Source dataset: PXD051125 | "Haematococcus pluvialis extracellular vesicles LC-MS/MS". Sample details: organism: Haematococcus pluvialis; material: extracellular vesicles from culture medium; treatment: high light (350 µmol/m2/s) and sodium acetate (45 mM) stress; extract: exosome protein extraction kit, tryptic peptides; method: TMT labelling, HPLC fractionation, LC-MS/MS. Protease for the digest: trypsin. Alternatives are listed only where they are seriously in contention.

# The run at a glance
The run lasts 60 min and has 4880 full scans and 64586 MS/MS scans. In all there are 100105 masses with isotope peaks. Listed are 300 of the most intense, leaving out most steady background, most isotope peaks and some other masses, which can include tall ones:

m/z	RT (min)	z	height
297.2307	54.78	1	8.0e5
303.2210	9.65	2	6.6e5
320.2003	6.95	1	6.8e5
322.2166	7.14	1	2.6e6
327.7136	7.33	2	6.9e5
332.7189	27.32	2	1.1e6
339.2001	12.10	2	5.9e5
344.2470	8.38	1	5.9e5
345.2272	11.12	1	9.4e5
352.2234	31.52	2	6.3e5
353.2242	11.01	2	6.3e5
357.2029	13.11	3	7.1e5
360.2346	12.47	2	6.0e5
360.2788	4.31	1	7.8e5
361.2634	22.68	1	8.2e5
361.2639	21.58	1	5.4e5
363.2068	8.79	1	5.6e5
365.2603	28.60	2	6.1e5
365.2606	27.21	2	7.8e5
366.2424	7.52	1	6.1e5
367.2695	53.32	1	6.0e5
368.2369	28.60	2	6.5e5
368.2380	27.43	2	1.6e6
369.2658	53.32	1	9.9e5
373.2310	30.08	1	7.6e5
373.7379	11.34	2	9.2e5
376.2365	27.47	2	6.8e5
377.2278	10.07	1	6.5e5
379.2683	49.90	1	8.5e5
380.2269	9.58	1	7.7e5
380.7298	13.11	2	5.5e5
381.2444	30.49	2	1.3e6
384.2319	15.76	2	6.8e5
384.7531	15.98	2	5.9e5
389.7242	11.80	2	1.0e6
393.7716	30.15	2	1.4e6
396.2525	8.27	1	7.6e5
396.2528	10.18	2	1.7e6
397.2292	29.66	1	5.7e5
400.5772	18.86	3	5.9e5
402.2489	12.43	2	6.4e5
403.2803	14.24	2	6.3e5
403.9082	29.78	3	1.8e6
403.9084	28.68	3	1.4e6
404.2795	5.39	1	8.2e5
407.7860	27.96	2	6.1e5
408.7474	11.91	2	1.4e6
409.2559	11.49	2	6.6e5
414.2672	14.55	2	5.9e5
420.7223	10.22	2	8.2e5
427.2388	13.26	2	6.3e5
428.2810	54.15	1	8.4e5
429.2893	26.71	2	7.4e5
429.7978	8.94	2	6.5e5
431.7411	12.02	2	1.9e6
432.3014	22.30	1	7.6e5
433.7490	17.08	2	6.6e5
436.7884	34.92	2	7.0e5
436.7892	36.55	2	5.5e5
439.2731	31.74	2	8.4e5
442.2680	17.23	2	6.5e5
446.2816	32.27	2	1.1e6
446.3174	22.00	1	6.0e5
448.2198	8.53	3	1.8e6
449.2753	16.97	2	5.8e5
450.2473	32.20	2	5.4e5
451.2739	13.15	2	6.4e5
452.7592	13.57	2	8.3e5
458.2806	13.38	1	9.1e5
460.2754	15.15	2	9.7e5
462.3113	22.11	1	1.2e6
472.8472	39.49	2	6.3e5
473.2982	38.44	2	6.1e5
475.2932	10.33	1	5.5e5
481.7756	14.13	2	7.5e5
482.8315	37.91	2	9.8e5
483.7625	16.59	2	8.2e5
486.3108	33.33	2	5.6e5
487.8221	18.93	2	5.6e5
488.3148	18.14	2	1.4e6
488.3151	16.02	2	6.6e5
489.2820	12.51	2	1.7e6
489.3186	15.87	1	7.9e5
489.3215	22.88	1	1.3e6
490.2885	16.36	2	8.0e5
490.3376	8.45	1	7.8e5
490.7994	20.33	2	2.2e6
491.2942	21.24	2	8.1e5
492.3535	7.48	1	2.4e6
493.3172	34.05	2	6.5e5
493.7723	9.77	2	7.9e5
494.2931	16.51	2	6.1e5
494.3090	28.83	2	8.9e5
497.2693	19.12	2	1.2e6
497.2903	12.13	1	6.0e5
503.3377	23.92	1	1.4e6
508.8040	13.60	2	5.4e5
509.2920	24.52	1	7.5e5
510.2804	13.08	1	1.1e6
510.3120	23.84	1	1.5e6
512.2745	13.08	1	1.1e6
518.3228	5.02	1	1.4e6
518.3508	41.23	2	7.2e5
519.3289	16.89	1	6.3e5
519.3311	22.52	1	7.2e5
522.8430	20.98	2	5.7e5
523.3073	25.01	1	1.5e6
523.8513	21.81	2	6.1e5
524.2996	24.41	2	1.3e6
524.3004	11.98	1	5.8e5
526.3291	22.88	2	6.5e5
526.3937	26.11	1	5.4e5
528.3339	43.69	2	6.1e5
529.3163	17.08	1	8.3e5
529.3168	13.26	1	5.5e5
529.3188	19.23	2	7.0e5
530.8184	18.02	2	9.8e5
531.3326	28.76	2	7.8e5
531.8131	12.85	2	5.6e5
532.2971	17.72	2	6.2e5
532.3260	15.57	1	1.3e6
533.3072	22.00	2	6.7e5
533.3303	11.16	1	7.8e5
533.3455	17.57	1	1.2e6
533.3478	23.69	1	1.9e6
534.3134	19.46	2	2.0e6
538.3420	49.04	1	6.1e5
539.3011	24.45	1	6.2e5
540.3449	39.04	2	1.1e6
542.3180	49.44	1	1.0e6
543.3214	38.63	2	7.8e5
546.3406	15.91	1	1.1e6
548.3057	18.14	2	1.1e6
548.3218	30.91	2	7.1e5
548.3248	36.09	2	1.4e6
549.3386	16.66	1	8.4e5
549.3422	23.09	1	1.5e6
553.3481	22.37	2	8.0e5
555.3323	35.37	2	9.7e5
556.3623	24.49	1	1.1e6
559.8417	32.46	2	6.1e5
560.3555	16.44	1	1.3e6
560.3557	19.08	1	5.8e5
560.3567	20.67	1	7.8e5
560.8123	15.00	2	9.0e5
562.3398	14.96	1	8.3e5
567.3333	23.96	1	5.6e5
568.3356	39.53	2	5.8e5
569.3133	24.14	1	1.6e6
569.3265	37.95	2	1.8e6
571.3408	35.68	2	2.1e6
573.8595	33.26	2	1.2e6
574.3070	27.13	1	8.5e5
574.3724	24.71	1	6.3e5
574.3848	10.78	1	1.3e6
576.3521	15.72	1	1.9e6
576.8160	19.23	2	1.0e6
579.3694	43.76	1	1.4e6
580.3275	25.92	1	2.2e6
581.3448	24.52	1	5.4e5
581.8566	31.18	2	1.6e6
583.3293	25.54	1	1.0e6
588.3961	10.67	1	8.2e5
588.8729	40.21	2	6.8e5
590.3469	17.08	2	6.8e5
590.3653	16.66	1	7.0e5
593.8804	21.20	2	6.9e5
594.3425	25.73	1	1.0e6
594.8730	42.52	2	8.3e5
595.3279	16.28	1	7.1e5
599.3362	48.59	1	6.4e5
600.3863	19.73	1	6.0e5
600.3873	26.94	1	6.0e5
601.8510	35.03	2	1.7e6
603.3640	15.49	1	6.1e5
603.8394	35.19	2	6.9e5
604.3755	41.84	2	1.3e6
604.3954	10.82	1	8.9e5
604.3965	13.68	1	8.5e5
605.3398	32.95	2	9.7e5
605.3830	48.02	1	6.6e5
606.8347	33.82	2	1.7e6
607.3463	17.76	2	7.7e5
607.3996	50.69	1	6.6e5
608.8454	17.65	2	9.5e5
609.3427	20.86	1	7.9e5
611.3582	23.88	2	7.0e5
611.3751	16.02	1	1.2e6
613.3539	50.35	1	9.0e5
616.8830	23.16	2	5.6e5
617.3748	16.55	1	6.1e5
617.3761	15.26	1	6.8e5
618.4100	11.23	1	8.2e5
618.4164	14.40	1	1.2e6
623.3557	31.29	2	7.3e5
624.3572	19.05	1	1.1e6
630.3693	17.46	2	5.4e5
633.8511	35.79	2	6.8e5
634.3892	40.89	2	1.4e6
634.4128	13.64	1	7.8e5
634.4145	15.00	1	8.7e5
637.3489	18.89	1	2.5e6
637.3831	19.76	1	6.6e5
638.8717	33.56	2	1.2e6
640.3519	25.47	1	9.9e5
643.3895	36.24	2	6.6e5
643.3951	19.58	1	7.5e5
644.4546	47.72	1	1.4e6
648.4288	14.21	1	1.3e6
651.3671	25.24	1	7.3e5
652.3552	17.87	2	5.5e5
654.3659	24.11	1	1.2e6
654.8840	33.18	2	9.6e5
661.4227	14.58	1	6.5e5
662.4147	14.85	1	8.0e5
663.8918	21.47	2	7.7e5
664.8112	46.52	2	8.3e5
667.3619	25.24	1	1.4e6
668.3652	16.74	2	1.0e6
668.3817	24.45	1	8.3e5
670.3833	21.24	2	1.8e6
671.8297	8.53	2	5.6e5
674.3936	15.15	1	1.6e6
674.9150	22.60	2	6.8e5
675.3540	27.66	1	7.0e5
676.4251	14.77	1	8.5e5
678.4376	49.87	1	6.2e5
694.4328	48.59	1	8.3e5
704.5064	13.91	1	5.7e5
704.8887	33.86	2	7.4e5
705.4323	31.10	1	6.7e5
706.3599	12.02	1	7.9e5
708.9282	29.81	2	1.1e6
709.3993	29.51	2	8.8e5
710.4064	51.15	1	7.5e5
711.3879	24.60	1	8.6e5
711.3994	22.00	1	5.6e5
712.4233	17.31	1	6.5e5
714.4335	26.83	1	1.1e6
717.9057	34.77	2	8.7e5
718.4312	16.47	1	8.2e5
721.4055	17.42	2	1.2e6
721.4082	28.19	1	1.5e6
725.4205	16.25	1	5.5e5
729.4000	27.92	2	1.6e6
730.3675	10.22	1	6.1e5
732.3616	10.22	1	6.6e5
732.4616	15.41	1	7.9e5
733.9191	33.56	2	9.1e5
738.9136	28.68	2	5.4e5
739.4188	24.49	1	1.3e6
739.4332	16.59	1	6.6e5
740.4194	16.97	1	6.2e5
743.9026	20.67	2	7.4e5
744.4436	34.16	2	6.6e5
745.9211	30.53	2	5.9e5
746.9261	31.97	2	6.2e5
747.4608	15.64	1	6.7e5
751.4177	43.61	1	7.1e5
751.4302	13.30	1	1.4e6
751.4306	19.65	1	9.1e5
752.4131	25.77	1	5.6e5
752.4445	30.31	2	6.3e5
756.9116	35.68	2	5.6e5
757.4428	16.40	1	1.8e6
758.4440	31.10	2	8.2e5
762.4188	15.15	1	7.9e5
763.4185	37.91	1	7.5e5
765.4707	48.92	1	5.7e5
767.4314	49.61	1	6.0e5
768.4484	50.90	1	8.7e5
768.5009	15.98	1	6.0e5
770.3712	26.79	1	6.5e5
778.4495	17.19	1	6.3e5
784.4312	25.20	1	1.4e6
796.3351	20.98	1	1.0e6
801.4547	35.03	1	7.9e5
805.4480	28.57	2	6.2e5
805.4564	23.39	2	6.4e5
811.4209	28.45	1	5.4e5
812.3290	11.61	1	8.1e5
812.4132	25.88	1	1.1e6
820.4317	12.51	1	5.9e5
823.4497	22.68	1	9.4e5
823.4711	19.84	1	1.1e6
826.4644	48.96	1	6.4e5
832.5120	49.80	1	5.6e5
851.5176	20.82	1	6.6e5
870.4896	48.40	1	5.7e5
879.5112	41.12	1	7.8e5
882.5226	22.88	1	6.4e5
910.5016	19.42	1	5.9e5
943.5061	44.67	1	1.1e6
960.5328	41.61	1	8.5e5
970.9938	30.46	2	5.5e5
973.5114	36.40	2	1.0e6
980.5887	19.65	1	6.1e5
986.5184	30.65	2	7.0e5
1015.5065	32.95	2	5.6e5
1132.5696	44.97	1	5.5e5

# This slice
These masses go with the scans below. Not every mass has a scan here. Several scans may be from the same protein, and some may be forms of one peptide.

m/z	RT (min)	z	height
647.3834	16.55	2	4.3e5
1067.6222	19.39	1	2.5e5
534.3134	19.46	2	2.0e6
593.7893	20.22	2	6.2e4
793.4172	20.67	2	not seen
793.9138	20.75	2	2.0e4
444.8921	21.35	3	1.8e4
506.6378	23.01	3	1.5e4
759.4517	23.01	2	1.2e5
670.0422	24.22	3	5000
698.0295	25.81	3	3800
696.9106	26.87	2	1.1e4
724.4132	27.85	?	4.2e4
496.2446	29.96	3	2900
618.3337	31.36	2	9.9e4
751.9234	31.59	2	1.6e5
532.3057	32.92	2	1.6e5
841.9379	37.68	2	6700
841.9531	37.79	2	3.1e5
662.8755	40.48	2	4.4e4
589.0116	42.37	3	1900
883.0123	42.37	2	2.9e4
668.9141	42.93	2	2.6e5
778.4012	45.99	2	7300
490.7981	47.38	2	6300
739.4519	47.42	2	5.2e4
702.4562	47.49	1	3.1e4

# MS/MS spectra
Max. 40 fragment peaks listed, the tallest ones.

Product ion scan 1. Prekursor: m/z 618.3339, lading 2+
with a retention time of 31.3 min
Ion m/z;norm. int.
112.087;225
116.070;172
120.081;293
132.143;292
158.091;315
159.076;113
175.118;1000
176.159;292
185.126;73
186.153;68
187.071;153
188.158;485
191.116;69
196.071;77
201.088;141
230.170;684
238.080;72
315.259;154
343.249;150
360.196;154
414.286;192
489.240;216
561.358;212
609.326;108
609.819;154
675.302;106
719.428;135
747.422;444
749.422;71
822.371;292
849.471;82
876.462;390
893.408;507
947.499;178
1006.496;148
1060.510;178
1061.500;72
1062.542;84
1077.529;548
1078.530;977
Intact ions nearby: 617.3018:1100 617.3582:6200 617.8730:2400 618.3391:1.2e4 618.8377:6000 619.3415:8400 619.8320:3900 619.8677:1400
Possible peptides:
1. (+229.16)-LAFGEEANR [secure, 99%]
Protein: Uncharacterized protein (HaLaN_00042, A0A699YR05, Haematococcus lacustris)
Interpreted peaks:
175.12 y1
360.20 y3
489.24 y4
675.30 y6
822.37 y7
893.41 y8
343.25 b1
414.29 b2
561.36 b3
747.42 b5
876.46 b6
947.50 b7
158.09 y1-NH3
315.26 a1
719.43 a5
609.33 p-H2O++
609.82 p-NH3++
159.08 int. GE-CO
187.07 int. GE
201.09 int. EA
112.09 imm(R-NH3)
120.08 imm(F)
230.17 whole tag

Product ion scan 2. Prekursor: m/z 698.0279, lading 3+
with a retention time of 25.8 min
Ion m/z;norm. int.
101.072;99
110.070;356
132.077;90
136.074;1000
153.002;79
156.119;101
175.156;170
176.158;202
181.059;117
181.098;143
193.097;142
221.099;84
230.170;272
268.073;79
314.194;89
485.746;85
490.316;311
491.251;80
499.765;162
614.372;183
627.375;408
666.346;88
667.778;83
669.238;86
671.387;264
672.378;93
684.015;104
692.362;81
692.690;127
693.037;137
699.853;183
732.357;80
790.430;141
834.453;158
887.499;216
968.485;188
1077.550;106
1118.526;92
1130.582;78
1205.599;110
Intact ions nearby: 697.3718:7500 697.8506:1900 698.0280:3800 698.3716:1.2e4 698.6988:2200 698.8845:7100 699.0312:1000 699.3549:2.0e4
Possible peptides:
1. (+229.16)-ALEAGYQDQPYHNK(+229.16) [secure, 99%]
Protein: Phosphodiesterase (HaLaN_04710, A0A699YHH3, Haematococcus lacustris)
Interpreted peaks:
490.32 y2
627.38 y3
314.19 y3++
790.43 y4
887.50 y5
1130.58 y7
614.37 b4
671.39 b5
834.45 b6
1077.55 b8
1205.60 b9
499.77 y6-NH3++
692.36 p-NH3+++
101.07 imm(Q)
110.07 imm(H)
136.07 imm(Y)
230.17 whole tag
692.69 p-NH3+++ M+1

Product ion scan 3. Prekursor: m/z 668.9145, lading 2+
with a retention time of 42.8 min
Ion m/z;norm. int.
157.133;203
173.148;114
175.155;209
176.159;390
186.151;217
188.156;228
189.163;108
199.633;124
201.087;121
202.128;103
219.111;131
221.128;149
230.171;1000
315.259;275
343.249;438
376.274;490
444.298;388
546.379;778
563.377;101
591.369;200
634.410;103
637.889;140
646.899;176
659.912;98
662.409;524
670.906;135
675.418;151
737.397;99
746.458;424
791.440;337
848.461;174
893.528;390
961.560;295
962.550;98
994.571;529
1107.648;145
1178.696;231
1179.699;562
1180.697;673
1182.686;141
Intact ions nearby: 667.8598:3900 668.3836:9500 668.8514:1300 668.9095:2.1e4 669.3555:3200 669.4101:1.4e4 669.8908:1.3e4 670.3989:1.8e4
Possible peptides:
1. (+229.16)-LTFAEGIK(+229.16) [secure, 99%]
Protein: aspartate--tRNA ligase (HaLaN_06296, A0A699YV59, Haematococcus lacustris)
Interpreted peaks:
376.27 y1
546.38 y3
675.42 y4
746.46 y5
893.53 y6
994.57 y7
343.25 b1
444.30 b2
591.37 b3
662.41 b4
791.44 b5
848.46 b6
961.56 b7
315.26 a1
563.38 a3
634.41 a4
659.91 p-H2O++
201.09 int. AE
219.11 int. FA
230.17 whole tag

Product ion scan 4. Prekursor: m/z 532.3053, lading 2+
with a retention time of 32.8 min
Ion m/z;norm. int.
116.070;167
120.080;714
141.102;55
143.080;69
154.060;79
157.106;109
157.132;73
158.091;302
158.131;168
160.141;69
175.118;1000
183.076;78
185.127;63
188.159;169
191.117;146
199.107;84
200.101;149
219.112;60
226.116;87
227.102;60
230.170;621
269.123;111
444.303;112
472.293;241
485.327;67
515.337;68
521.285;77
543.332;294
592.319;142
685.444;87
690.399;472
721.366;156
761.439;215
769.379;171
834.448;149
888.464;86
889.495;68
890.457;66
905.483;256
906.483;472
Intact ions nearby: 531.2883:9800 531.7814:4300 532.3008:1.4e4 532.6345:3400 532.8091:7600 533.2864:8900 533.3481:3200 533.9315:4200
Possible peptides:
1. (+229.16)-LEAFAQR [secure, 98%]
Protein: Acetolactate synthase (HaLaN_29645, A0A6A0ADJ0, Haematococcus lacustris)
Interpreted peaks:
175.12 y1
521.29 y4
592.32 y5
721.37 y6
472.29 b2
543.33 b3
690.40 b4
761.44 b5
889.50 b6
157.11 y1-H2O
158.09 y1-NH3
444.30 a2
515.34 a3
191.12 int. AF-CO
200.10 int. AQ
219.11 int. AF
120.08 imm(F)
230.17 whole tag

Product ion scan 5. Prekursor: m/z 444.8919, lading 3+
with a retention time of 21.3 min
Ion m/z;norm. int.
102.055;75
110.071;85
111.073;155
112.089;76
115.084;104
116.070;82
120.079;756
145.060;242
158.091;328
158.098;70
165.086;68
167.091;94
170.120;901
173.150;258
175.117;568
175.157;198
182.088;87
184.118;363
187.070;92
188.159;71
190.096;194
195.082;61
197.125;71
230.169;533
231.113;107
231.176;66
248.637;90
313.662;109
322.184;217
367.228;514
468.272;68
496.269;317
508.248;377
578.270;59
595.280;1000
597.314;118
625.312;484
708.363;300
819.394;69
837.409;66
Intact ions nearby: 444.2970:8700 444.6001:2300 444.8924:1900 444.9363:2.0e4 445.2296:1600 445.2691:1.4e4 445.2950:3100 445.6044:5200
Possible peptides:
1. (+229.16)-HEELSGEFR [probable, 90%]
Protein: Nucleosome assembly protein (HaLaN_23776, A0A699ZSX3, Haematococcus lacustris)
Interpreted peaks:
175.12 y1
322.18 y2
508.25 y4
595.28 y5
708.36 y6
837.41 y7
367.23 b1
184.12 b1++
496.27 b2
248.64 b2++
625.31 b3
158.09 y1-NH3
819.39 y7-H2O
468.27 a2
597.31 a3
145.06 int. SG
187.07 int. GE
102.06 imm(E)
110.07 imm(H)
120.08 imm(F)
230.17 whole tag

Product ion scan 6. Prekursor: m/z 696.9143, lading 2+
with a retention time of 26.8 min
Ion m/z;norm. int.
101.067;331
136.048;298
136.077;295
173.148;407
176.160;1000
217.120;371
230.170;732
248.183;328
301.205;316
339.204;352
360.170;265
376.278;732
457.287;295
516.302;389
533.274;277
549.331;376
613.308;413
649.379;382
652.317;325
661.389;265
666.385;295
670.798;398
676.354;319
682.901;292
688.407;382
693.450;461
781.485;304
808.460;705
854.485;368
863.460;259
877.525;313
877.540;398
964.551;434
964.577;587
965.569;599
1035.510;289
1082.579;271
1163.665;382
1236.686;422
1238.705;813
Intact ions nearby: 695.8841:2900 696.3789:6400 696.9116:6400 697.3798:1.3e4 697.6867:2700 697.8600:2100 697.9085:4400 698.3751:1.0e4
Possible peptides:
1. (+229.16)-AQSPQLYK(+229.16) [secure, 98%]
Protein: aspartate--tRNA ligase (HaLaN_06296, A0A699YV59, Haematococcus lacustris)
Interpreted peaks:
376.28 y1
877.54 y5
964.58 y6
301.21 b1
516.30 b3
854.49 b6
688.41 p-NH3++
339.20 int. PQL
136.08 imm(Y)
230.17 whole tag

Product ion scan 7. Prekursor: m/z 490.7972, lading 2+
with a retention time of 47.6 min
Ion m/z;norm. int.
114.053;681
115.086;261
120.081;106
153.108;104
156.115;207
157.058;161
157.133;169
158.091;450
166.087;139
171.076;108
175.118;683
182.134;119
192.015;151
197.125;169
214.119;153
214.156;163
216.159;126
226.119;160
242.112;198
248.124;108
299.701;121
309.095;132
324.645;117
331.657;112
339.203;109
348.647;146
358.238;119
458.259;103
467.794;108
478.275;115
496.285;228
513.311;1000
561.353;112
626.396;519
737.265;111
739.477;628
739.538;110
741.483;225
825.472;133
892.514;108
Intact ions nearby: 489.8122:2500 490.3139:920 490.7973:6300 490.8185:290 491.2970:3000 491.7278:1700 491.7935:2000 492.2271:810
Possible peptides:
1. (+42.01)-AQLLPQLR [secure, 99%]
Protein: Uncharacterized protein (HaLaN_12659, A0A699ZKH0, Haematococcus lacustris)
Interpreted peaks:
175.12 y1
513.31 y4
626.40 y5
739.48 y6
114.05 b1
242.11 b2
158.09 y1-NH3
496.29 y4-NH3
214.12 a2
226.12 int. PQ
339.20 int. LPQ

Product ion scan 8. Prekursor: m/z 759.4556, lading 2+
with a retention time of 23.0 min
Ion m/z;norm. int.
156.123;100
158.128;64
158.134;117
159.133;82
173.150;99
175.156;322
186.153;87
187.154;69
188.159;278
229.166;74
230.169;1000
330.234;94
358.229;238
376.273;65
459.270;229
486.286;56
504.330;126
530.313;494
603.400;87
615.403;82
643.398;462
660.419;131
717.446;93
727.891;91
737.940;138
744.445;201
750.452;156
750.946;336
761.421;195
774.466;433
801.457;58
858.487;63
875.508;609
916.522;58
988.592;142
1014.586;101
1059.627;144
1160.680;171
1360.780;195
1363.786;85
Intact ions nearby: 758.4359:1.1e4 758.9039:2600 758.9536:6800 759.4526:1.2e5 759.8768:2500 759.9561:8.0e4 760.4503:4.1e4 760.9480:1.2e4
Possible peptides:
1. (+229.16)-QTAITGGGVQK(+229.16) [secure, 99%]
Protein: Uncharacterized protein (HaLaN_23529, A0A6A0A285, Haematococcus lacustris)
Interpreted peaks:
376.27 y1
504.33 y2
603.40 y3
660.42 y4
717.45 y5
774.47 y6
875.51 y7
988.59 y8
1059.63 y9
1160.68 y10
358.23 b1
459.27 b2
530.31 b3
643.40 b4
744.45 b5
801.46 b6
858.49 b7
1014.59 b9
486.29 y8-NH3++
330.23 a1
615.40 a4
750.45 p-H2O++
750.95 p-NH3++
230.17 whole tag

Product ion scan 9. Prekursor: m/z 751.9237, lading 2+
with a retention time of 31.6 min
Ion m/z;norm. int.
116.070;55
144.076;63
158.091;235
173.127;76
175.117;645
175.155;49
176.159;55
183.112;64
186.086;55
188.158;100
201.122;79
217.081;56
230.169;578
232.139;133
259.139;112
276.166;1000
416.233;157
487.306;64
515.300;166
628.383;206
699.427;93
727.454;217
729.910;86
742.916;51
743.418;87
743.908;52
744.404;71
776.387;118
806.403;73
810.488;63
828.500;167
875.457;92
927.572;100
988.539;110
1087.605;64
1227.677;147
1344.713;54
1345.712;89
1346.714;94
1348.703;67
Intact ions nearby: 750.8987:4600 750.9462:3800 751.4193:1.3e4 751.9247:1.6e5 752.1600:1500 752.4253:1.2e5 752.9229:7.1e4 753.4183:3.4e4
Possible peptides:
1. (+229.16)-GEVLVTVGQDTR [secure, 99%]
Protein: aspartate--tRNA ligase (HaLaN_06296, A0A699YV59, Haematococcus lacustris)
Interpreted peaks:
175.12 y1
276.17 y2
776.39 y7
875.46 y8
988.54 y9
1087.61 y10
416.23 b2
515.30 b3
628.38 b4
727.45 b5
828.50 b6
927.57 b7
1227.68 b10
158.09 y1-NH3
259.14 y2-NH3
810.49 b6-H2O
487.31 a3
742.92 p-H2O++
173.13 int. VT-CO
183.11 int. VT-H2O
186.09 int. GQ
201.12 int. VT
217.08 int. DT
230.17 whole tag
743.42 p-H2O++ M+1

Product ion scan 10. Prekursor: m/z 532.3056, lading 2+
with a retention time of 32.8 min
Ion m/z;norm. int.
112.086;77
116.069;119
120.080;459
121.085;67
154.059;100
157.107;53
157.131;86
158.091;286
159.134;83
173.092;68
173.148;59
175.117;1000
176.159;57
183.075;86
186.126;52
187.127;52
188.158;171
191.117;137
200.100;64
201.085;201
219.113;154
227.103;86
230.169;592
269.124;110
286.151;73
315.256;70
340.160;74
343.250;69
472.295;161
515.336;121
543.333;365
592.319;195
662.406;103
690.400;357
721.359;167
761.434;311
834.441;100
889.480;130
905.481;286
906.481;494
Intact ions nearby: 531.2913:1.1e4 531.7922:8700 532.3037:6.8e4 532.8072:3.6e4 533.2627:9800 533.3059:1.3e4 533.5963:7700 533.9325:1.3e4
The same precursor as scan 4 and at about the same time. Shared peaks include scan 4's b2, b3, b4, b5, y1, y5 and y6.
Possible peptides:
1. (+229.16)-LEAFAQR [secure, 99%]
Protein: Acetolactate synthase (HaLaN_29645, A0A6A0ADJ0, Haematococcus lacustris)
Interpreted peaks:
175.12 y1
592.32 y5
721.36 y6
343.25 b1
472.30 b2
543.33 b3
690.40 b4
761.43 b5
157.11 y1-H2O
158.09 y1-NH3
286.15 y2-NH3
315.26 a1
515.34 a3
662.41 a4
173.09 int. EA-CO
183.08 int. EA-H2O
191.12 int. AF-CO
200.10 int. AQ
201.09 int. EA
219.11 int. AF
112.09 imm(R-NH3)
120.08 imm(F)
230.17 whole tag
121.09 imm(F) M+1

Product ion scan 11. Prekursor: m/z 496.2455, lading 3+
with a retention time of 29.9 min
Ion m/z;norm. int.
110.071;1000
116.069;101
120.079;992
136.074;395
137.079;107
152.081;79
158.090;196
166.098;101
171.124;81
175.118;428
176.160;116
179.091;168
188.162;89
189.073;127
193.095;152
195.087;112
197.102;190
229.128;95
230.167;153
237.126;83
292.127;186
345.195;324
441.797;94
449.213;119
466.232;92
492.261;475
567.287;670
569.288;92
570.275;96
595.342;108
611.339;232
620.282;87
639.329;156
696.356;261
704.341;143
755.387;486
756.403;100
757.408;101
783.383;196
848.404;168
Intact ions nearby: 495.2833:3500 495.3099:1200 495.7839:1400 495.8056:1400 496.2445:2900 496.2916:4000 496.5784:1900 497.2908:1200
Possible peptides:
1. (+229.16)-DFFGSHTYQR [secure, 99%]
Protein: phosphogluconate dehydrogenase (NADP(+)-dependent, decarboxylating) (HaLaN_18418, A0A699ZYP5, Haematococcus lacustris)
Interpreted peaks:
175.12 y1
466.23 y3
567.29 y4
704.34 y5
848.40 y7
345.20 b1
492.26 b2
639.33 b3
696.36 b4
783.38 b5
158.09 y1-NH3
449.21 y3-NH3
611.34 a3
755.39 a5
292.13 int. YQ
110.07 imm(H)
120.08 imm(F)
136.07 imm(Y)
230.17 whole tag

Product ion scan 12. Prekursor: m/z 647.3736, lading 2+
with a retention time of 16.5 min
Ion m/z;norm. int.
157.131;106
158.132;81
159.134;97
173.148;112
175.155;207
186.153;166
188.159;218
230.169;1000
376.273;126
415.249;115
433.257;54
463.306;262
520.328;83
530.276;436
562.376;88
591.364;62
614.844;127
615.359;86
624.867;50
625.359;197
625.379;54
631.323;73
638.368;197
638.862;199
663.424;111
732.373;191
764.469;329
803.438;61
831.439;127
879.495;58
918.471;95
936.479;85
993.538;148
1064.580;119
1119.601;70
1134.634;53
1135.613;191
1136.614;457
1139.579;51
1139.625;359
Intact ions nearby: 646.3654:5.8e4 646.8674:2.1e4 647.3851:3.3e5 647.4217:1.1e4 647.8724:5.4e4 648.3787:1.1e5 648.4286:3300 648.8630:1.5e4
Possible peptides:
1. (+229.16)-ANDTTVSK(+229.16) [secure, 99%]
Protein: aspartate--tRNA ligase (HaLaN_06296, A0A699YV59, Haematococcus lacustris)
Interpreted peaks:
376.27 y1
463.31 y2
562.38 y3
663.42 y4
764.47 y5
879.50 y6
993.54 y7
415.25 b2
530.28 b3
631.32 b4
732.37 b5
831.44 b6
918.47 b7
638.37 p-H2O++
638.86 p-NH3++
230.17 whole tag

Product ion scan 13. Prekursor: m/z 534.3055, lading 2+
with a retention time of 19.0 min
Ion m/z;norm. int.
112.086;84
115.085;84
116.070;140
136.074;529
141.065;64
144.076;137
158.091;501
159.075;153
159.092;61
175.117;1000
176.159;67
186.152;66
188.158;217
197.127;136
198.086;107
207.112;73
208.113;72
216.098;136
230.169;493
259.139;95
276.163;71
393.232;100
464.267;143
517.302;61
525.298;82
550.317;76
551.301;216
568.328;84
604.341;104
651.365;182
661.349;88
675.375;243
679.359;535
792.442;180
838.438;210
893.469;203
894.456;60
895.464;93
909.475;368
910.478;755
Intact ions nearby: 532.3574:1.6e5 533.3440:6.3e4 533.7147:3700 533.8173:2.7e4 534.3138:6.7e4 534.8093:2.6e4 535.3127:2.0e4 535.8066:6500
Possible peptides:
1. (+229.16)-YASQITR [secure, 99%]
Protein: aspartate--tRNA ligase (HaLaN_06296, A0A699YV59, Haematococcus lacustris)
Interpreted peaks:
175.12 y1
276.16 y2
517.30 y4
604.34 y5
675.38 y6
393.23 b1
464.27 b2
551.30 b3
679.36 b4
792.44 b5
158.09 y1-NH3
259.14 y2-NH3
661.35 b4-H2O
651.37 a4
525.30 p-H2O++
141.07 int. AS-H2O
159.08 int. AS
198.09 int. SQ-H2O
216.10 int. SQ
112.09 imm(R-NH3)
136.07 imm(Y)
230.17 whole tag

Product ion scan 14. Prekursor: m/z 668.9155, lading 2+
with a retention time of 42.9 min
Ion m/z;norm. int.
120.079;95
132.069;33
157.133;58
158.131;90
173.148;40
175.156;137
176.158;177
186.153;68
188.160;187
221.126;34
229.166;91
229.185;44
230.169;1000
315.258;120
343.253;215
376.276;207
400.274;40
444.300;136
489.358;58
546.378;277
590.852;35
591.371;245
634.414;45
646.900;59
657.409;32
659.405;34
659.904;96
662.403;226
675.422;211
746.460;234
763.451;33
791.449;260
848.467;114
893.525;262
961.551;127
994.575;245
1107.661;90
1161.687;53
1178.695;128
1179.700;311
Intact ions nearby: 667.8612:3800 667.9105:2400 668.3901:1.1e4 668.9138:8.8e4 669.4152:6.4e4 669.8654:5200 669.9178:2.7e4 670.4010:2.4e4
Same precursor as scan 3 and at about the same time. Recurring here: scan 3's b6, b7, y1, y3, y4, y5, y6 and y7.
Possible peptides:
1. (+229.16)-LTFAEGIK(+229.16) [secure, 99%]
Protein: aspartate--tRNA ligase (HaLaN_06296, A0A699YV59, Haematococcus lacustris)
Interpreted peaks:
376.28 y1
489.36 y2
546.38 y3
675.42 y4
746.46 y5
893.53 y6
994.58 y7
343.25 b1
444.30 b2
591.37 b3
662.40 b4
791.45 b5
848.47 b6
961.55 b7
657.41 y4-H2O
315.26 a1
634.41 a4
763.45 a5
659.90 p-H2O++
120.08 imm(F)
230.17 whole tag

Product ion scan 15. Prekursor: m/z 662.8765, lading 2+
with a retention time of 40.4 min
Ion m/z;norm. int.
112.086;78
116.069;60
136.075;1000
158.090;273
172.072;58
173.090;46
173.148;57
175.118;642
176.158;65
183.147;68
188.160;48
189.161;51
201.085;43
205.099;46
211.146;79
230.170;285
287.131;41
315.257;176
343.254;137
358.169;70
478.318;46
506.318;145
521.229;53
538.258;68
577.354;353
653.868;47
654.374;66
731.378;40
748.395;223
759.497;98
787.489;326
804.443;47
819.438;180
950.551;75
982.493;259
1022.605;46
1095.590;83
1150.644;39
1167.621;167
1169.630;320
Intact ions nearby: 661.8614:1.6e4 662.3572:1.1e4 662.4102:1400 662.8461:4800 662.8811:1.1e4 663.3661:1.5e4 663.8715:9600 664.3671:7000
Possible peptides:
1. (+229.16)-LYAPLYAER [secure, 99%]
Protein: Nucleosome assembly protein (HaLaN_23776, A0A699ZSX3, Haematococcus lacustris)
Interpreted peaks:
175.12 y1
538.26 y4
748.40 y6
819.44 y7
982.49 y8
343.25 b1
506.32 b2
577.35 b3
787.49 b5
950.55 b6
1150.64 b8
158.09 y1-NH3
287.13 y2-NH3
358.17 y3-NH3
521.23 y4-NH3
731.38 y6-NH3
315.26 a1
478.32 a2
759.50 a5
653.87 p-H2O++
173.09 int. AE-CO
201.09 int. AE
112.09 imm(R-NH3)
136.08 imm(Y)
230.17 whole tag
654.37 p-H2O++ M+1

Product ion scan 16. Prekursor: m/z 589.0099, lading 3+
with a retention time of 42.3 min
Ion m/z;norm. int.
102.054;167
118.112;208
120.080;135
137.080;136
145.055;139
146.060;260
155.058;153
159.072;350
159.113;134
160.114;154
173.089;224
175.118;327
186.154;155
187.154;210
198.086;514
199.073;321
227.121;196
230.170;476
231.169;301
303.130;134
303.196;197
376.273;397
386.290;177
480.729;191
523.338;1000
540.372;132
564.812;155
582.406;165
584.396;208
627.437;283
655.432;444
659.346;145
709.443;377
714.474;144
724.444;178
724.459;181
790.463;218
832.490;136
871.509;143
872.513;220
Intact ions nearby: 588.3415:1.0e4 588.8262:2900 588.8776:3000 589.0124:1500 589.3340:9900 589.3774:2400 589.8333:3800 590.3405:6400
Possible peptides:
1. (+229.16)-LIAGASEGGASVFK(+229.16) [probable, 90%]
Protein: aspartate--tRNA ligase (HaLaN_06296, A0A699YV59, Haematococcus lacustris)
Interpreted peaks:
376.27 y1
523.34 y2
709.44 y4
584.40 b4
655.43 b5
871.51 b7
303.20 y3-NH3++
724.46 b6-H2O
627.44 a5
102.05 imm(E)
120.08 imm(F)
230.17 whole tag

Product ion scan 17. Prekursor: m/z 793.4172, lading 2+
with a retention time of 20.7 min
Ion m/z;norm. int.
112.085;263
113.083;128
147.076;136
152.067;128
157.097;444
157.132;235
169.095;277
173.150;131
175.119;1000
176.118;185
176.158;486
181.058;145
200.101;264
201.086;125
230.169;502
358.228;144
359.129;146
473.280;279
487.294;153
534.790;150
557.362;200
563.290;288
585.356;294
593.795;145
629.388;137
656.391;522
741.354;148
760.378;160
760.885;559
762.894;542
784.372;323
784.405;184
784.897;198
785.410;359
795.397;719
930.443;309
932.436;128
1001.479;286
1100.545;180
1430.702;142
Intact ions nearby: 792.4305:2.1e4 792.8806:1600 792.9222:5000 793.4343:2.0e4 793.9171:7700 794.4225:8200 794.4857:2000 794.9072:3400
Possible peptides:
1. (+229.16)-GAQVAPAC(+57.02)EAAGVR [probable, 90%]
Protein: VKc domain-containing protein (HaLaN_11682, A0A699ZIF5, Haematococcus lacustris)
Interpreted peaks:
175.12 y1
473.28 y5
930.44 y9
1001.48 y10
1100.55 y11
358.23 b2
585.36 b4
656.39 b5
557.36 a4
784.41 p-H2O++
784.90 p-NH3++
200.10 int. AAG
230.17 whole tag

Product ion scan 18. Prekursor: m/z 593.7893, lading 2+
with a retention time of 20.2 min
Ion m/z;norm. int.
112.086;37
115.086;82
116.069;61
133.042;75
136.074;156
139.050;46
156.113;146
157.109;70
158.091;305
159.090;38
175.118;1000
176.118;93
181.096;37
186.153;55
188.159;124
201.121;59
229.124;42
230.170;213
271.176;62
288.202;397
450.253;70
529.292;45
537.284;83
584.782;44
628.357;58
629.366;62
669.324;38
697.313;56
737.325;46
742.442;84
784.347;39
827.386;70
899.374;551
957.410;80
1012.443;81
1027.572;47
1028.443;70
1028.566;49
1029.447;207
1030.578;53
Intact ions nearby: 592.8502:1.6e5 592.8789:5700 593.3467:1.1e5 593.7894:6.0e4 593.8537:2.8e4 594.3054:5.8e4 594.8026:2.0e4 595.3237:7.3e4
Possible peptides:
1. (+229.16)-GYSC(+57.02)SDLR [secure, 99%]
Protein: ABC transporter domain-containing protein (HaLaN_18226, A0A699ZIV0, Haematococcus lacustris)
Interpreted peaks:
175.12 y1
288.20 y2
737.33 y6
450.25 b2
537.28 b3
697.31 b4
784.35 b5
899.37 b6
157.11 y1-H2O
158.09 y1-NH3
271.18 y2-NH3
669.32 a4
584.78 p-H2O++
112.09 imm(R-NH3)
133.04 imm(C(cam))
136.07 imm(Y)
230.17 whole tag

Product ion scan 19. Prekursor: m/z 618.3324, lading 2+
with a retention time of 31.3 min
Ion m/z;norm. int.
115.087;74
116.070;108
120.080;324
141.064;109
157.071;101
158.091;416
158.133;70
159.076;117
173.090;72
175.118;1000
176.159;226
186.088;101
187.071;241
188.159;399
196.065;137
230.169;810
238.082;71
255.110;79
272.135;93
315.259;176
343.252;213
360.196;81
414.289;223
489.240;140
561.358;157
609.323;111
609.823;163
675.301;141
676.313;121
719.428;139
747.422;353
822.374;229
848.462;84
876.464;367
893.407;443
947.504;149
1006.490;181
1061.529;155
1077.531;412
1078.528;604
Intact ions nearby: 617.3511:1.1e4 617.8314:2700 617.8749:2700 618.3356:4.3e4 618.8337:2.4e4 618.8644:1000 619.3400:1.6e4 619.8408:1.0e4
Same precursor as scan 1 and at about the same time. Shared peaks include that scan's b6, b7, y1, y3, y4, y6, y7 and y8.
Possible peptides:
1. (+229.16)-LAFGEEANR [secure, 99%]
Protein: Uncharacterized protein (HaLaN_00042, A0A699YR05, Haematococcus lacustris)
Interpreted peaks:
175.12 y1
360.20 y3
489.24 y4
675.30 y6
822.37 y7
893.41 y8
343.25 b1
414.29 b2
561.36 b3
747.42 b5
876.46 b6
947.50 b7
158.09 y1-NH3
272.14 y2-NH3
315.26 a1
719.43 a5
848.46 a6
609.32 p-H2O++
609.82 p-NH3++
159.08 int. GE-CO
186.09 int. AN
187.07 int. GE
120.08 imm(F)
230.17 whole tag

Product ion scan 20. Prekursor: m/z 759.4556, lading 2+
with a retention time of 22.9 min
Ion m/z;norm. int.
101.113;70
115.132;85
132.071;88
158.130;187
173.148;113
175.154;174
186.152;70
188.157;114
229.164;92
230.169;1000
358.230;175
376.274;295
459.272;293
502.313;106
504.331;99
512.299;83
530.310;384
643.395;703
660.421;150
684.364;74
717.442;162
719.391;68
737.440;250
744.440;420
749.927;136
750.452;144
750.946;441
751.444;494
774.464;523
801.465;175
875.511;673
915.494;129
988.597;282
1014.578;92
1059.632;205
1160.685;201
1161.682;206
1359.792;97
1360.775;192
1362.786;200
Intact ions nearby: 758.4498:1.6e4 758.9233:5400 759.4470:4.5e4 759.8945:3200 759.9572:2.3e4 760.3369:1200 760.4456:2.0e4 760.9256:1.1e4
Same precursor as scan 8 and at about the same time. Recurring here: scan 8's y2, y4, y5, y6, y7, y8, y9 and y10.
Possible peptides:
1. (+229.16)-QTAITGGGVQK(+229.16) [secure, 99%]
Protein: Uncharacterized protein (HaLaN_23529, A0A6A0A285, Haematococcus lacustris)
Interpreted peaks:
376.27 y1
504.33 y2
660.42 y4
717.44 y5
774.46 y6
875.51 y7
988.60 y8
1059.63 y9
1160.69 y10
358.23 b1
459.27 b2
530.31 b3
643.40 b4
744.44 b5
801.47 b6
915.49 b8
1014.58 b9
512.30 b3-H2O
502.31 a3
750.45 p-H2O++
750.95 p-NH3++
230.17 whole tag
751.44 p-NH3++ M+1
1161.68 y10 M+1

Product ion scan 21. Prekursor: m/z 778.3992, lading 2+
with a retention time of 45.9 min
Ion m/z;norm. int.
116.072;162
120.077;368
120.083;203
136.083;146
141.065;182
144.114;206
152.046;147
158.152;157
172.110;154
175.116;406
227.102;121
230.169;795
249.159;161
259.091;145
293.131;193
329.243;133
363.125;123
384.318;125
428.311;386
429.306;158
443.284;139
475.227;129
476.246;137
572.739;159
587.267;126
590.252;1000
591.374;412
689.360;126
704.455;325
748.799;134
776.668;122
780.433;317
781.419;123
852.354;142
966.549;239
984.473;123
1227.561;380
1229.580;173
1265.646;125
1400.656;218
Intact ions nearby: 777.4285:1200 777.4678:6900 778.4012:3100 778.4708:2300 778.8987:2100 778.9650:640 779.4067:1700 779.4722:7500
Possible peptides:
1. (+229.16)-VVYLFDDNGER [secure, 99%]
Protein: WD_REPEATS_REGION domain-containing protein (HaLaN_12627, A0A699ZBI9, Haematococcus lacustris)
Interpreted peaks:
175.12 y1
475.23 y4
590.25 y5
852.35 y7
1227.56 y10
329.24 b1
428.31 b2
591.37 b3
704.46 b4
966.55 b6
120.08 imm(F)
230.17 whole tag

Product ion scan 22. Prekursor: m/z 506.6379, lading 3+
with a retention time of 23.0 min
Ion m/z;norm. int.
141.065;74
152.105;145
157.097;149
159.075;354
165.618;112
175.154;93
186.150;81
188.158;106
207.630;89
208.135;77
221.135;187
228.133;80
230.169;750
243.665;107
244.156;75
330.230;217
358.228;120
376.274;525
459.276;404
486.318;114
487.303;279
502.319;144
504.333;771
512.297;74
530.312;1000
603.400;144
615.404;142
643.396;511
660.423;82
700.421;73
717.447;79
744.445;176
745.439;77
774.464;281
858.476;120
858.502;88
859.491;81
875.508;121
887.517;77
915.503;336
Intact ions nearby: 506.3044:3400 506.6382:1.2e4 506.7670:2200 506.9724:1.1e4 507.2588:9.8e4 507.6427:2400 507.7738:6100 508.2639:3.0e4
Same neutral mass as scan 8, at another charge and at about the same time. Recurring here: scan 8's b7, y1, y2, y3, y4, y5, y6 and y7.
Possible peptides:
1. (+229.16)-QTAITGGGVQK(+229.16) [secure, 99%]
Protein: Uncharacterized protein (HaLaN_23529, A0A6A0A285, Haematococcus lacustris)
Interpreted peaks:
376.27 y1
504.33 y2
603.40 y3
660.42 y4
717.45 y5
774.46 y6
875.51 y7
358.23 b1
459.28 b2
530.31 b3
643.40 b4
744.45 b5
858.48 b7
915.50 b8
487.30 y2-NH3
244.16 y2-NH3++
700.42 y5-NH3
512.30 b3-H2O
330.23 a1
502.32 a3
615.40 a4
887.52 a8
141.07 int. TG-H2O
157.10 int. GV
159.08 int. TG
228.13 int. VQ
230.17 whole tag

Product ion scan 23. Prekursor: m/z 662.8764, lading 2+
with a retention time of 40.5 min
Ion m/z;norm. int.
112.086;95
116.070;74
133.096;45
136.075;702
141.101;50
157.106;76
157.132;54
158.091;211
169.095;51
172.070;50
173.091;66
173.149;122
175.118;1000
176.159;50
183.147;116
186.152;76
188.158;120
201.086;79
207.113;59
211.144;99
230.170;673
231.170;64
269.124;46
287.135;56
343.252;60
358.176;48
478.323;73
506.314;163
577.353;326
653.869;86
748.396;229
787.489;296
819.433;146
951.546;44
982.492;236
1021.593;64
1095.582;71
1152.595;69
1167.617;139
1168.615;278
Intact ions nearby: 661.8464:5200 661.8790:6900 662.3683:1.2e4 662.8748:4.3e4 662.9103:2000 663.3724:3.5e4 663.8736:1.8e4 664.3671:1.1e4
The same precursor as scan 15 and at about the same time. Shared peaks include scan 15's b1, b2, b3, b5, y1, y6, y7 and y8.
Possible peptides:
1. (+229.16)-LYAPLYAER [secure, 99%]
Protein: Nucleosome assembly protein (HaLaN_23776, A0A699ZSX3, Haematococcus lacustris)
Interpreted peaks:
175.12 y1
748.40 y6
819.43 y7
982.49 y8
343.25 b1
506.31 b2
577.35 b3
787.49 b5
1021.59 b7
157.11 y1-H2O
158.09 y1-NH3
287.14 y2-NH3
478.32 a2
653.87 p-H2O++
141.10 int. AP-CO
169.10 int. AP
173.09 int. AE-CO
183.15 int. PL-CO
201.09 int. AE
211.14 int. PL
112.09 imm(R-NH3)
136.08 imm(Y)
230.17 whole tag

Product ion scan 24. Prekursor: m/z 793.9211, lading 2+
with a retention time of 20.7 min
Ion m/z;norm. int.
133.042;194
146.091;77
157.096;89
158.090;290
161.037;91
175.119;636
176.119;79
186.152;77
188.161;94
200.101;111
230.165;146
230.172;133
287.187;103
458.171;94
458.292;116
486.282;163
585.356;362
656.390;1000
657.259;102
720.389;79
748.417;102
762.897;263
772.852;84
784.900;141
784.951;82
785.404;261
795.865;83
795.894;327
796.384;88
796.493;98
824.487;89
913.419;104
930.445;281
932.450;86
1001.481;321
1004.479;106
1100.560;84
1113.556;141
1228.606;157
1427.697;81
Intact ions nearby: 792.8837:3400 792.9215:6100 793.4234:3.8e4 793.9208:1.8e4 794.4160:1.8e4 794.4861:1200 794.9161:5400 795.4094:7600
Possible peptides:
1. (+229.16)-GAQVAPAC(+57.02)EAAGVR picked at isotope +1 [secure, 99%]
Protein: VKc domain-containing protein (HaLaN_11682, A0A699ZIF5, Haematococcus lacustris)
Interpreted peaks:
175.12 y1
930.45 y9
1001.48 y10
1100.56 y11
1228.61 y12
287.19 b1
486.28 b3
585.36 b4
656.39 b5
824.49 b7
1113.56 b9
158.09 y1-NH3
913.42 y9-NH3
458.29 a3
784.90 p-NH3++
157.10 int. GV
200.10 int. AQ
458.17 int. PAC(+57.02)E
133.04 imm(C(cam))
230.17 whole tag
785.40 p-NH3++ M+1

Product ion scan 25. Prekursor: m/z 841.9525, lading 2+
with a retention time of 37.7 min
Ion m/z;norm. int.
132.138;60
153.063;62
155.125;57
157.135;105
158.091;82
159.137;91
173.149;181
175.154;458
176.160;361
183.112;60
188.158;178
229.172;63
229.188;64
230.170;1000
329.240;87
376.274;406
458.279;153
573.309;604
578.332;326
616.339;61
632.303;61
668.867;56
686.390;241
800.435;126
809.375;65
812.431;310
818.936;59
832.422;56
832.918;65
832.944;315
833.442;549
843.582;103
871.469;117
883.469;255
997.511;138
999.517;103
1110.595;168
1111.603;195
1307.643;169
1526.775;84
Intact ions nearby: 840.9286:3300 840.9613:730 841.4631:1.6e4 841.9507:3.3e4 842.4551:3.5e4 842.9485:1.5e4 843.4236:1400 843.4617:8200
Possible peptides:
1. (+229.16)-VEDLNASFSDK(+229.16) [secure, 99%]
Protein: aspartate--tRNA ligase (HaLaN_06296, A0A699YV59, Haematococcus lacustris)
Interpreted peaks:
376.27 y1
578.33 y3
812.43 y5
883.47 y6
997.51 y7
1110.60 y8
329.24 b1
458.28 b2
573.31 b3
686.39 b4
800.44 b5
871.47 b6
832.94 p-H2O++
833.44 p-NH3++
230.17 whole tag
1111.60 y8 M+1

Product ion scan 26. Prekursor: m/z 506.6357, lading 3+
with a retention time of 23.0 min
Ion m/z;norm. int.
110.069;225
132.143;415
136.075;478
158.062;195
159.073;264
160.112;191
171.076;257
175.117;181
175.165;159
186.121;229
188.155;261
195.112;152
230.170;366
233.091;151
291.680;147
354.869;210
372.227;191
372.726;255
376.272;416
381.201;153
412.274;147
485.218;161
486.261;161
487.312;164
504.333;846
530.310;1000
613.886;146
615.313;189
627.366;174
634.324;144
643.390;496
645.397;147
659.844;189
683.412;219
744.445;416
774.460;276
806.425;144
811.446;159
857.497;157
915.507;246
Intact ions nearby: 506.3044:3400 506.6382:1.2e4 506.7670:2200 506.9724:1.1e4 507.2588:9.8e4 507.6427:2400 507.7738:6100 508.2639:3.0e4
The same precursor as scan 22 and at about the same time. Shared peaks include that scan's b3, b4, b5, b8, y1, y2 and y6.
Possible peptides:
1. (+229.16)-QTAITGGGVQK(+229.16) [secure, 98%]
Protein: Uncharacterized protein (HaLaN_23529, A0A6A0A285, Haematococcus lacustris)
Interpreted peaks:
376.27 y1
504.33 y2
774.46 y6
530.31 b3
643.39 b4
744.45 b5
915.51 b8
487.31 y2-NH3
857.50 y7-H2O
230.17 whole tag

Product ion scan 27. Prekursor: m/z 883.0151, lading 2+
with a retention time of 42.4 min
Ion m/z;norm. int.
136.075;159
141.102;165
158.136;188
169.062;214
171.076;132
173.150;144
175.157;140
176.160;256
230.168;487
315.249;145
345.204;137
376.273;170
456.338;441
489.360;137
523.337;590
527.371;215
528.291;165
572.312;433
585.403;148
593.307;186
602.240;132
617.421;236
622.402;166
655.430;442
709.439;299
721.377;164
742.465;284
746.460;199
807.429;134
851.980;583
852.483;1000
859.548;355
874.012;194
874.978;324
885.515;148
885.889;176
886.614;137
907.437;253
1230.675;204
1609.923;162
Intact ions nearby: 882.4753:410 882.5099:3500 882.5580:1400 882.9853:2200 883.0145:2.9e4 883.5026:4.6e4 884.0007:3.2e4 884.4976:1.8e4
Same neutral mass as scan 16, in a different charge state and at about the same time. Recurring here: that scan's b5, y1, y2 and y4.
Possible peptides:
1. (+229.16)-LIAGASEGGASVFK(+229.16) [secure, 99%]
Protein: aspartate--tRNA ligase (HaLaN_06296, A0A699YV59, Haematococcus lacustris)
Interpreted peaks:
376.27 y1
523.34 y2
622.40 y3
709.44 y4
456.34 b2
527.37 b3
655.43 b5
742.47 b6
874.01 p-H2O++
230.17 whole tag

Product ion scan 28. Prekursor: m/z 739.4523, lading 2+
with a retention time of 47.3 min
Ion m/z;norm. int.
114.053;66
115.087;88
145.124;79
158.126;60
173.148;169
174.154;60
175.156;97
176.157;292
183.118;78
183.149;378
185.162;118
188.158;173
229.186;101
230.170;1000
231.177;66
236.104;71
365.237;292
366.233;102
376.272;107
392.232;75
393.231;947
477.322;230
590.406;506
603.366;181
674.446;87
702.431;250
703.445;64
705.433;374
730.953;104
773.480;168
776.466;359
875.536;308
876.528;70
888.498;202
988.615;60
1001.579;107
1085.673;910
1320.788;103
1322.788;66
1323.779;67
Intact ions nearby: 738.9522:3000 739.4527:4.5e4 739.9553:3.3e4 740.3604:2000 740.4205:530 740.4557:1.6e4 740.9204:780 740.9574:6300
Possible peptides:
1. (+229.16)-LLM(+15.99)AVDLTK(+229.16) [favoured, 65%]
2. something else [outside chance, 35%]
Protein: SAC domain-containing protein (HaLaN_16713, A0A699ZLB9, Haematococcus lacustris), if the peptide is right
Interpreted peaks:
376.27 y1
477.32 y2
590.41 y3
705.43 y4
875.54 y6
603.37 b3
773.48 b5
888.50 b6
1001.58 b7
730.95 p-NH3++
230.17 whole tag

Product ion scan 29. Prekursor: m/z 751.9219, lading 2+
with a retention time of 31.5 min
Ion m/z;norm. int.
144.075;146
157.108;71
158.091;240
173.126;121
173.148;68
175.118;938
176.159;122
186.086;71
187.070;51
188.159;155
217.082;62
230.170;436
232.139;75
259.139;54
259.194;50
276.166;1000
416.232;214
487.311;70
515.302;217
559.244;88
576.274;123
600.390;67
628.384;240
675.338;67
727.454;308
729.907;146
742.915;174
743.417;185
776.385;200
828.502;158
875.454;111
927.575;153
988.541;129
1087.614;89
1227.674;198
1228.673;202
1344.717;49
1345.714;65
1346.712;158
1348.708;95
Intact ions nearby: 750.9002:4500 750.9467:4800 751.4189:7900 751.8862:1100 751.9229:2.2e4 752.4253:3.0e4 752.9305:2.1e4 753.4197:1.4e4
The same precursor as scan 9 and at about the same time. Recurring here: scan 9's b7, b10, y1, y2, y7, y8, y9 and y10.
Possible peptides:
1. (+229.16)-GEVLVTVGQDTR [secure, 99%]
Protein: aspartate--tRNA ligase (HaLaN_06296, A0A699YV59, Haematococcus lacustris)
Interpreted peaks:
175.12 y1
276.17 y2
576.27 y5
675.34 y6
776.39 y7
875.45 y8
988.54 y9
1087.61 y10
416.23 b2
515.30 b3
628.38 b4
727.45 b5
828.50 b6
927.58 b7
1227.67 b10
157.11 y1-H2O
158.09 y1-NH3
259.14 y2-NH3
559.24 y5-NH3
259.19 a1
487.31 a3
600.39 a4
742.92 p-H2O++
743.42 p-NH3++
186.09 int. GQ
217.08 int. DT
230.17 whole tag
1228.67 b10 M+1

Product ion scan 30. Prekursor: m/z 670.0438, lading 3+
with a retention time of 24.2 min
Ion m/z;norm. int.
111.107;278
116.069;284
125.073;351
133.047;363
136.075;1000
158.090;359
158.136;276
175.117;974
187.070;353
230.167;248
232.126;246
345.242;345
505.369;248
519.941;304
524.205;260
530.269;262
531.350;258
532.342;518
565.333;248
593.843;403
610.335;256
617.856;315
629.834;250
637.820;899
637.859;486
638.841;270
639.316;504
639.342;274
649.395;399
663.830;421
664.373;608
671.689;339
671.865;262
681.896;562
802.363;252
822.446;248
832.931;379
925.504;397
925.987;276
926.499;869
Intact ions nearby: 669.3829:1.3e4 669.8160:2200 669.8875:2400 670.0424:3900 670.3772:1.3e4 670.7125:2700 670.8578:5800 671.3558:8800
Possible peptides:
1. (+229.16)-TK(+229.16)PADASGSANYIVR [probable, 90%]
Protein: WD_REPEATS_REGION domain-containing protein (HaLaN_12627, A0A699ZBI9, Haematococcus lacustris)
Interpreted peaks:
175.12 y1
664.37 y5
822.45 y7
565.33 b7++
593.84 b8++
158.09 y1-NH3
136.08 imm(Y)

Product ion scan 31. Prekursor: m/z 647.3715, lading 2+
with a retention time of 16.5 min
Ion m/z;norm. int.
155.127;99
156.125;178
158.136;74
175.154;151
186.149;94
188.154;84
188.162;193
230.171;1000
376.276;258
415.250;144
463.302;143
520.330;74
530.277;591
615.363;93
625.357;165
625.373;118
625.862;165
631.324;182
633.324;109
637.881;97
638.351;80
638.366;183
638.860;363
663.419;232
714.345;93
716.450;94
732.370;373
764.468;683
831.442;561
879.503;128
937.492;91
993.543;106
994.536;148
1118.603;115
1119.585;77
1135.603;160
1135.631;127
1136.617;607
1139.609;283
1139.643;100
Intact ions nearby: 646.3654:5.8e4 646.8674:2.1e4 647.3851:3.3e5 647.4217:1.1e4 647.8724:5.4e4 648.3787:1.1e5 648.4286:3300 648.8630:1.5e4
Same precursor as scan 12 and at about the same time. The peaks in common include scan 12's b5, b6, y1, y2, y4, y5, y6 and y7.
Possible peptides:
1. (+229.16)-ANDTTVSK(+229.16) [secure, 99%]
Protein: aspartate--tRNA ligase (HaLaN_06296, A0A699YV59, Haematococcus lacustris)
Interpreted peaks:
376.28 y1
463.30 y2
663.42 y4
764.47 y5
879.50 y6
993.54 y7
415.25 b2
530.28 b3
631.32 b4
732.37 b5
831.44 b6
638.37 p-H2O++
638.86 p-NH3++
230.17 whole tag

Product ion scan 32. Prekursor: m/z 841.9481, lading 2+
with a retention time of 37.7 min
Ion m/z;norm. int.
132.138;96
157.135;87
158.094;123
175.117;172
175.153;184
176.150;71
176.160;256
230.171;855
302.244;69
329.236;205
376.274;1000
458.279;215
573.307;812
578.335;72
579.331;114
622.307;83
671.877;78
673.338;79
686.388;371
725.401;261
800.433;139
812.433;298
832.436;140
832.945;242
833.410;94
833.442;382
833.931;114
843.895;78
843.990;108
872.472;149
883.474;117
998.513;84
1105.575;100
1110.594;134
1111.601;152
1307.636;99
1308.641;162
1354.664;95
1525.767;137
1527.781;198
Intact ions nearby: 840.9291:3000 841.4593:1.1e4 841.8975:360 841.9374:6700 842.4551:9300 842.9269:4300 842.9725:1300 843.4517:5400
The same precursor as scan 25 and at about the same time. Recurring here: scan 25's b3, b4, b5, y1, y3, y5, y6 and y8.
Possible peptides:
1. (+229.16)-VEDLNASFSDK(+229.16) [secure, 99%]
Protein: aspartate--tRNA ligase (HaLaN_06296, A0A699YV59, Haematococcus lacustris)
Interpreted peaks:
376.27 y1
578.34 y3
725.40 y4
812.43 y5
883.47 y6
1110.59 y8
1354.66 y10
329.24 b1
458.28 b2
573.31 b3
686.39 b4
800.43 b5
1105.58 b8
1307.64 b10
832.95 p-H2O++
833.44 p-NH3++
230.17 whole tag
1111.60 y8 M+1

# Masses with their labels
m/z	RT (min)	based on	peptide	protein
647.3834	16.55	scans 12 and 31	(+229.16)-ANDTTVSK(+229.16)	aspartate--tRNA ligase (A0A699YV59)
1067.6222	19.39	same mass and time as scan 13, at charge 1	(+229.16)-YASQITR	aspartate--tRNA ligase (A0A699YV59)
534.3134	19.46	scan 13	(+229.16)-YASQITR	aspartate--tRNA ligase (A0A699YV59)
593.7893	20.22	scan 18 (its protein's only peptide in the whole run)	(+229.16)-GYSC(+57.02)SDLR	ABC transporter domain-containing protein (A0A699ZIV0) (rests on one peptide)
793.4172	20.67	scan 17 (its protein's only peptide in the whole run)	(+229.16)-GAQVAPAC(+57.02)EAAGVR	VKc domain-containing protein (A0A699ZIF5) (rests on one peptide)
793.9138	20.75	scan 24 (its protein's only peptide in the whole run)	(+229.16)-GAQVAPAC(+57.02)EAAGVR picked at isotope +1	VKc domain-containing protein (A0A699ZIF5) (rests on one peptide)
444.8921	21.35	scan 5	(+229.16)-HEELSGEFR	Nucleosome assembly protein (A0A699ZSX3)
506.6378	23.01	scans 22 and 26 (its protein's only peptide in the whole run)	(+229.16)-QTAITGGGVQK(+229.16)	Uncharacterized protein (A0A6A0A285) (rests on one peptide)
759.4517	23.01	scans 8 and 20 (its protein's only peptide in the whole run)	(+229.16)-QTAITGGGVQK(+229.16)	Uncharacterized protein (A0A6A0A285) (rests on one peptide)
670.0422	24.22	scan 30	(+229.16)-TK(+229.16)PADASGSANYIVR	WD_REPEATS_REGION domain-containing protein (A0A699ZBI9)
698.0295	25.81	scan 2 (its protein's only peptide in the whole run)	(+229.16)-ALEAGYQDQPYHNK(+229.16)	Phosphodiesterase (A0A699YHH3) (rests on one peptide)
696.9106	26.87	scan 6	(+229.16)-AQSPQLYK(+229.16)	aspartate--tRNA ligase (A0A699YV59)
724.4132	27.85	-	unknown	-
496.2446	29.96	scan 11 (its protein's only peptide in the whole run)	(+229.16)-DFFGSHTYQR	phosphogluconate dehydrogenase (NADP(+)-dependent, decarboxylating) (A0A699ZYP5) (rests on one peptide)
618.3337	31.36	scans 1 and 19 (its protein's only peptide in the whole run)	(+229.16)-LAFGEEANR	Uncharacterized protein (A0A699YR05) (rests on one peptide)
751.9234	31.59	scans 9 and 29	(+229.16)-GEVLVTVGQDTR	aspartate--tRNA ligase (A0A699YV59)
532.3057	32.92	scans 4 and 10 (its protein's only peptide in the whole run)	(+229.16)-LEAFAQR	Acetolactate synthase (A0A6A0ADJ0) (rests on one peptide)
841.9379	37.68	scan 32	(+229.16)-VEDLNASFSDK(+229.16)	aspartate--tRNA ligase (A0A699YV59)
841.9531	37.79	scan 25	(+229.16)-VEDLNASFSDK(+229.16)	aspartate--tRNA ligase (A0A699YV59)
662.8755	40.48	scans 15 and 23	(+229.16)-LYAPLYAER	Nucleosome assembly protein (A0A699ZSX3)
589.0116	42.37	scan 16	(+229.16)-LIAGASEGGASVFK(+229.16)	aspartate--tRNA ligase (A0A699YV59)
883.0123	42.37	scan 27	(+229.16)-LIAGASEGGASVFK(+229.16)	aspartate--tRNA ligase (A0A699YV59)
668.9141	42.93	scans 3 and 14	(+229.16)-LTFAEGIK(+229.16)	aspartate--tRNA ligase (A0A699YV59)
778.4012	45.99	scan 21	(+229.16)-VVYLFDDNGER	WD_REPEATS_REGION domain-containing protein (A0A699ZBI9)
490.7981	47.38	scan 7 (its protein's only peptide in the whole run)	(+42.01)-AQLLPQLR	Uncharacterized protein (A0A699ZKH0) (rests on one peptide)
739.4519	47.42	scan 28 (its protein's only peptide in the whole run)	(+229.16)-LLM(+15.99)AVDLTK(+229.16) (uncertain)	SAC domain-containing protein (A0A699ZLB9), if the peptide is right (rests on one peptide)
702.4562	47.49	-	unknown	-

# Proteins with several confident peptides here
- Scans 3, 6, 9, 12, 13, 14, 16, 25, 27, 29, 31 and 32: 7 peptides of aspartate--tRNA ligase (HaLaN_06296, A0A699YV59, Haematococcus lacustris). These scans cover residues 56-66, 101-108, 113-119, 181-192, 236-249, 260-267 and 357-364 of its 373 residues.
- Scans 5, 15 and 23: 2 peptides of Nucleosome assembly protein (HaLaN_23776, A0A699ZSX3, Haematococcus lacustris). These scans cover residues 44-52 and 65-73 of its 99 residues.
- Scans 21 and 30: 2 peptides of WD_REPEATS_REGION domain-containing protein (HaLaN_12627, A0A699ZBI9, Haematococcus lacustris). These scans cover residues 39-49 and 55-69 of its 477 residues.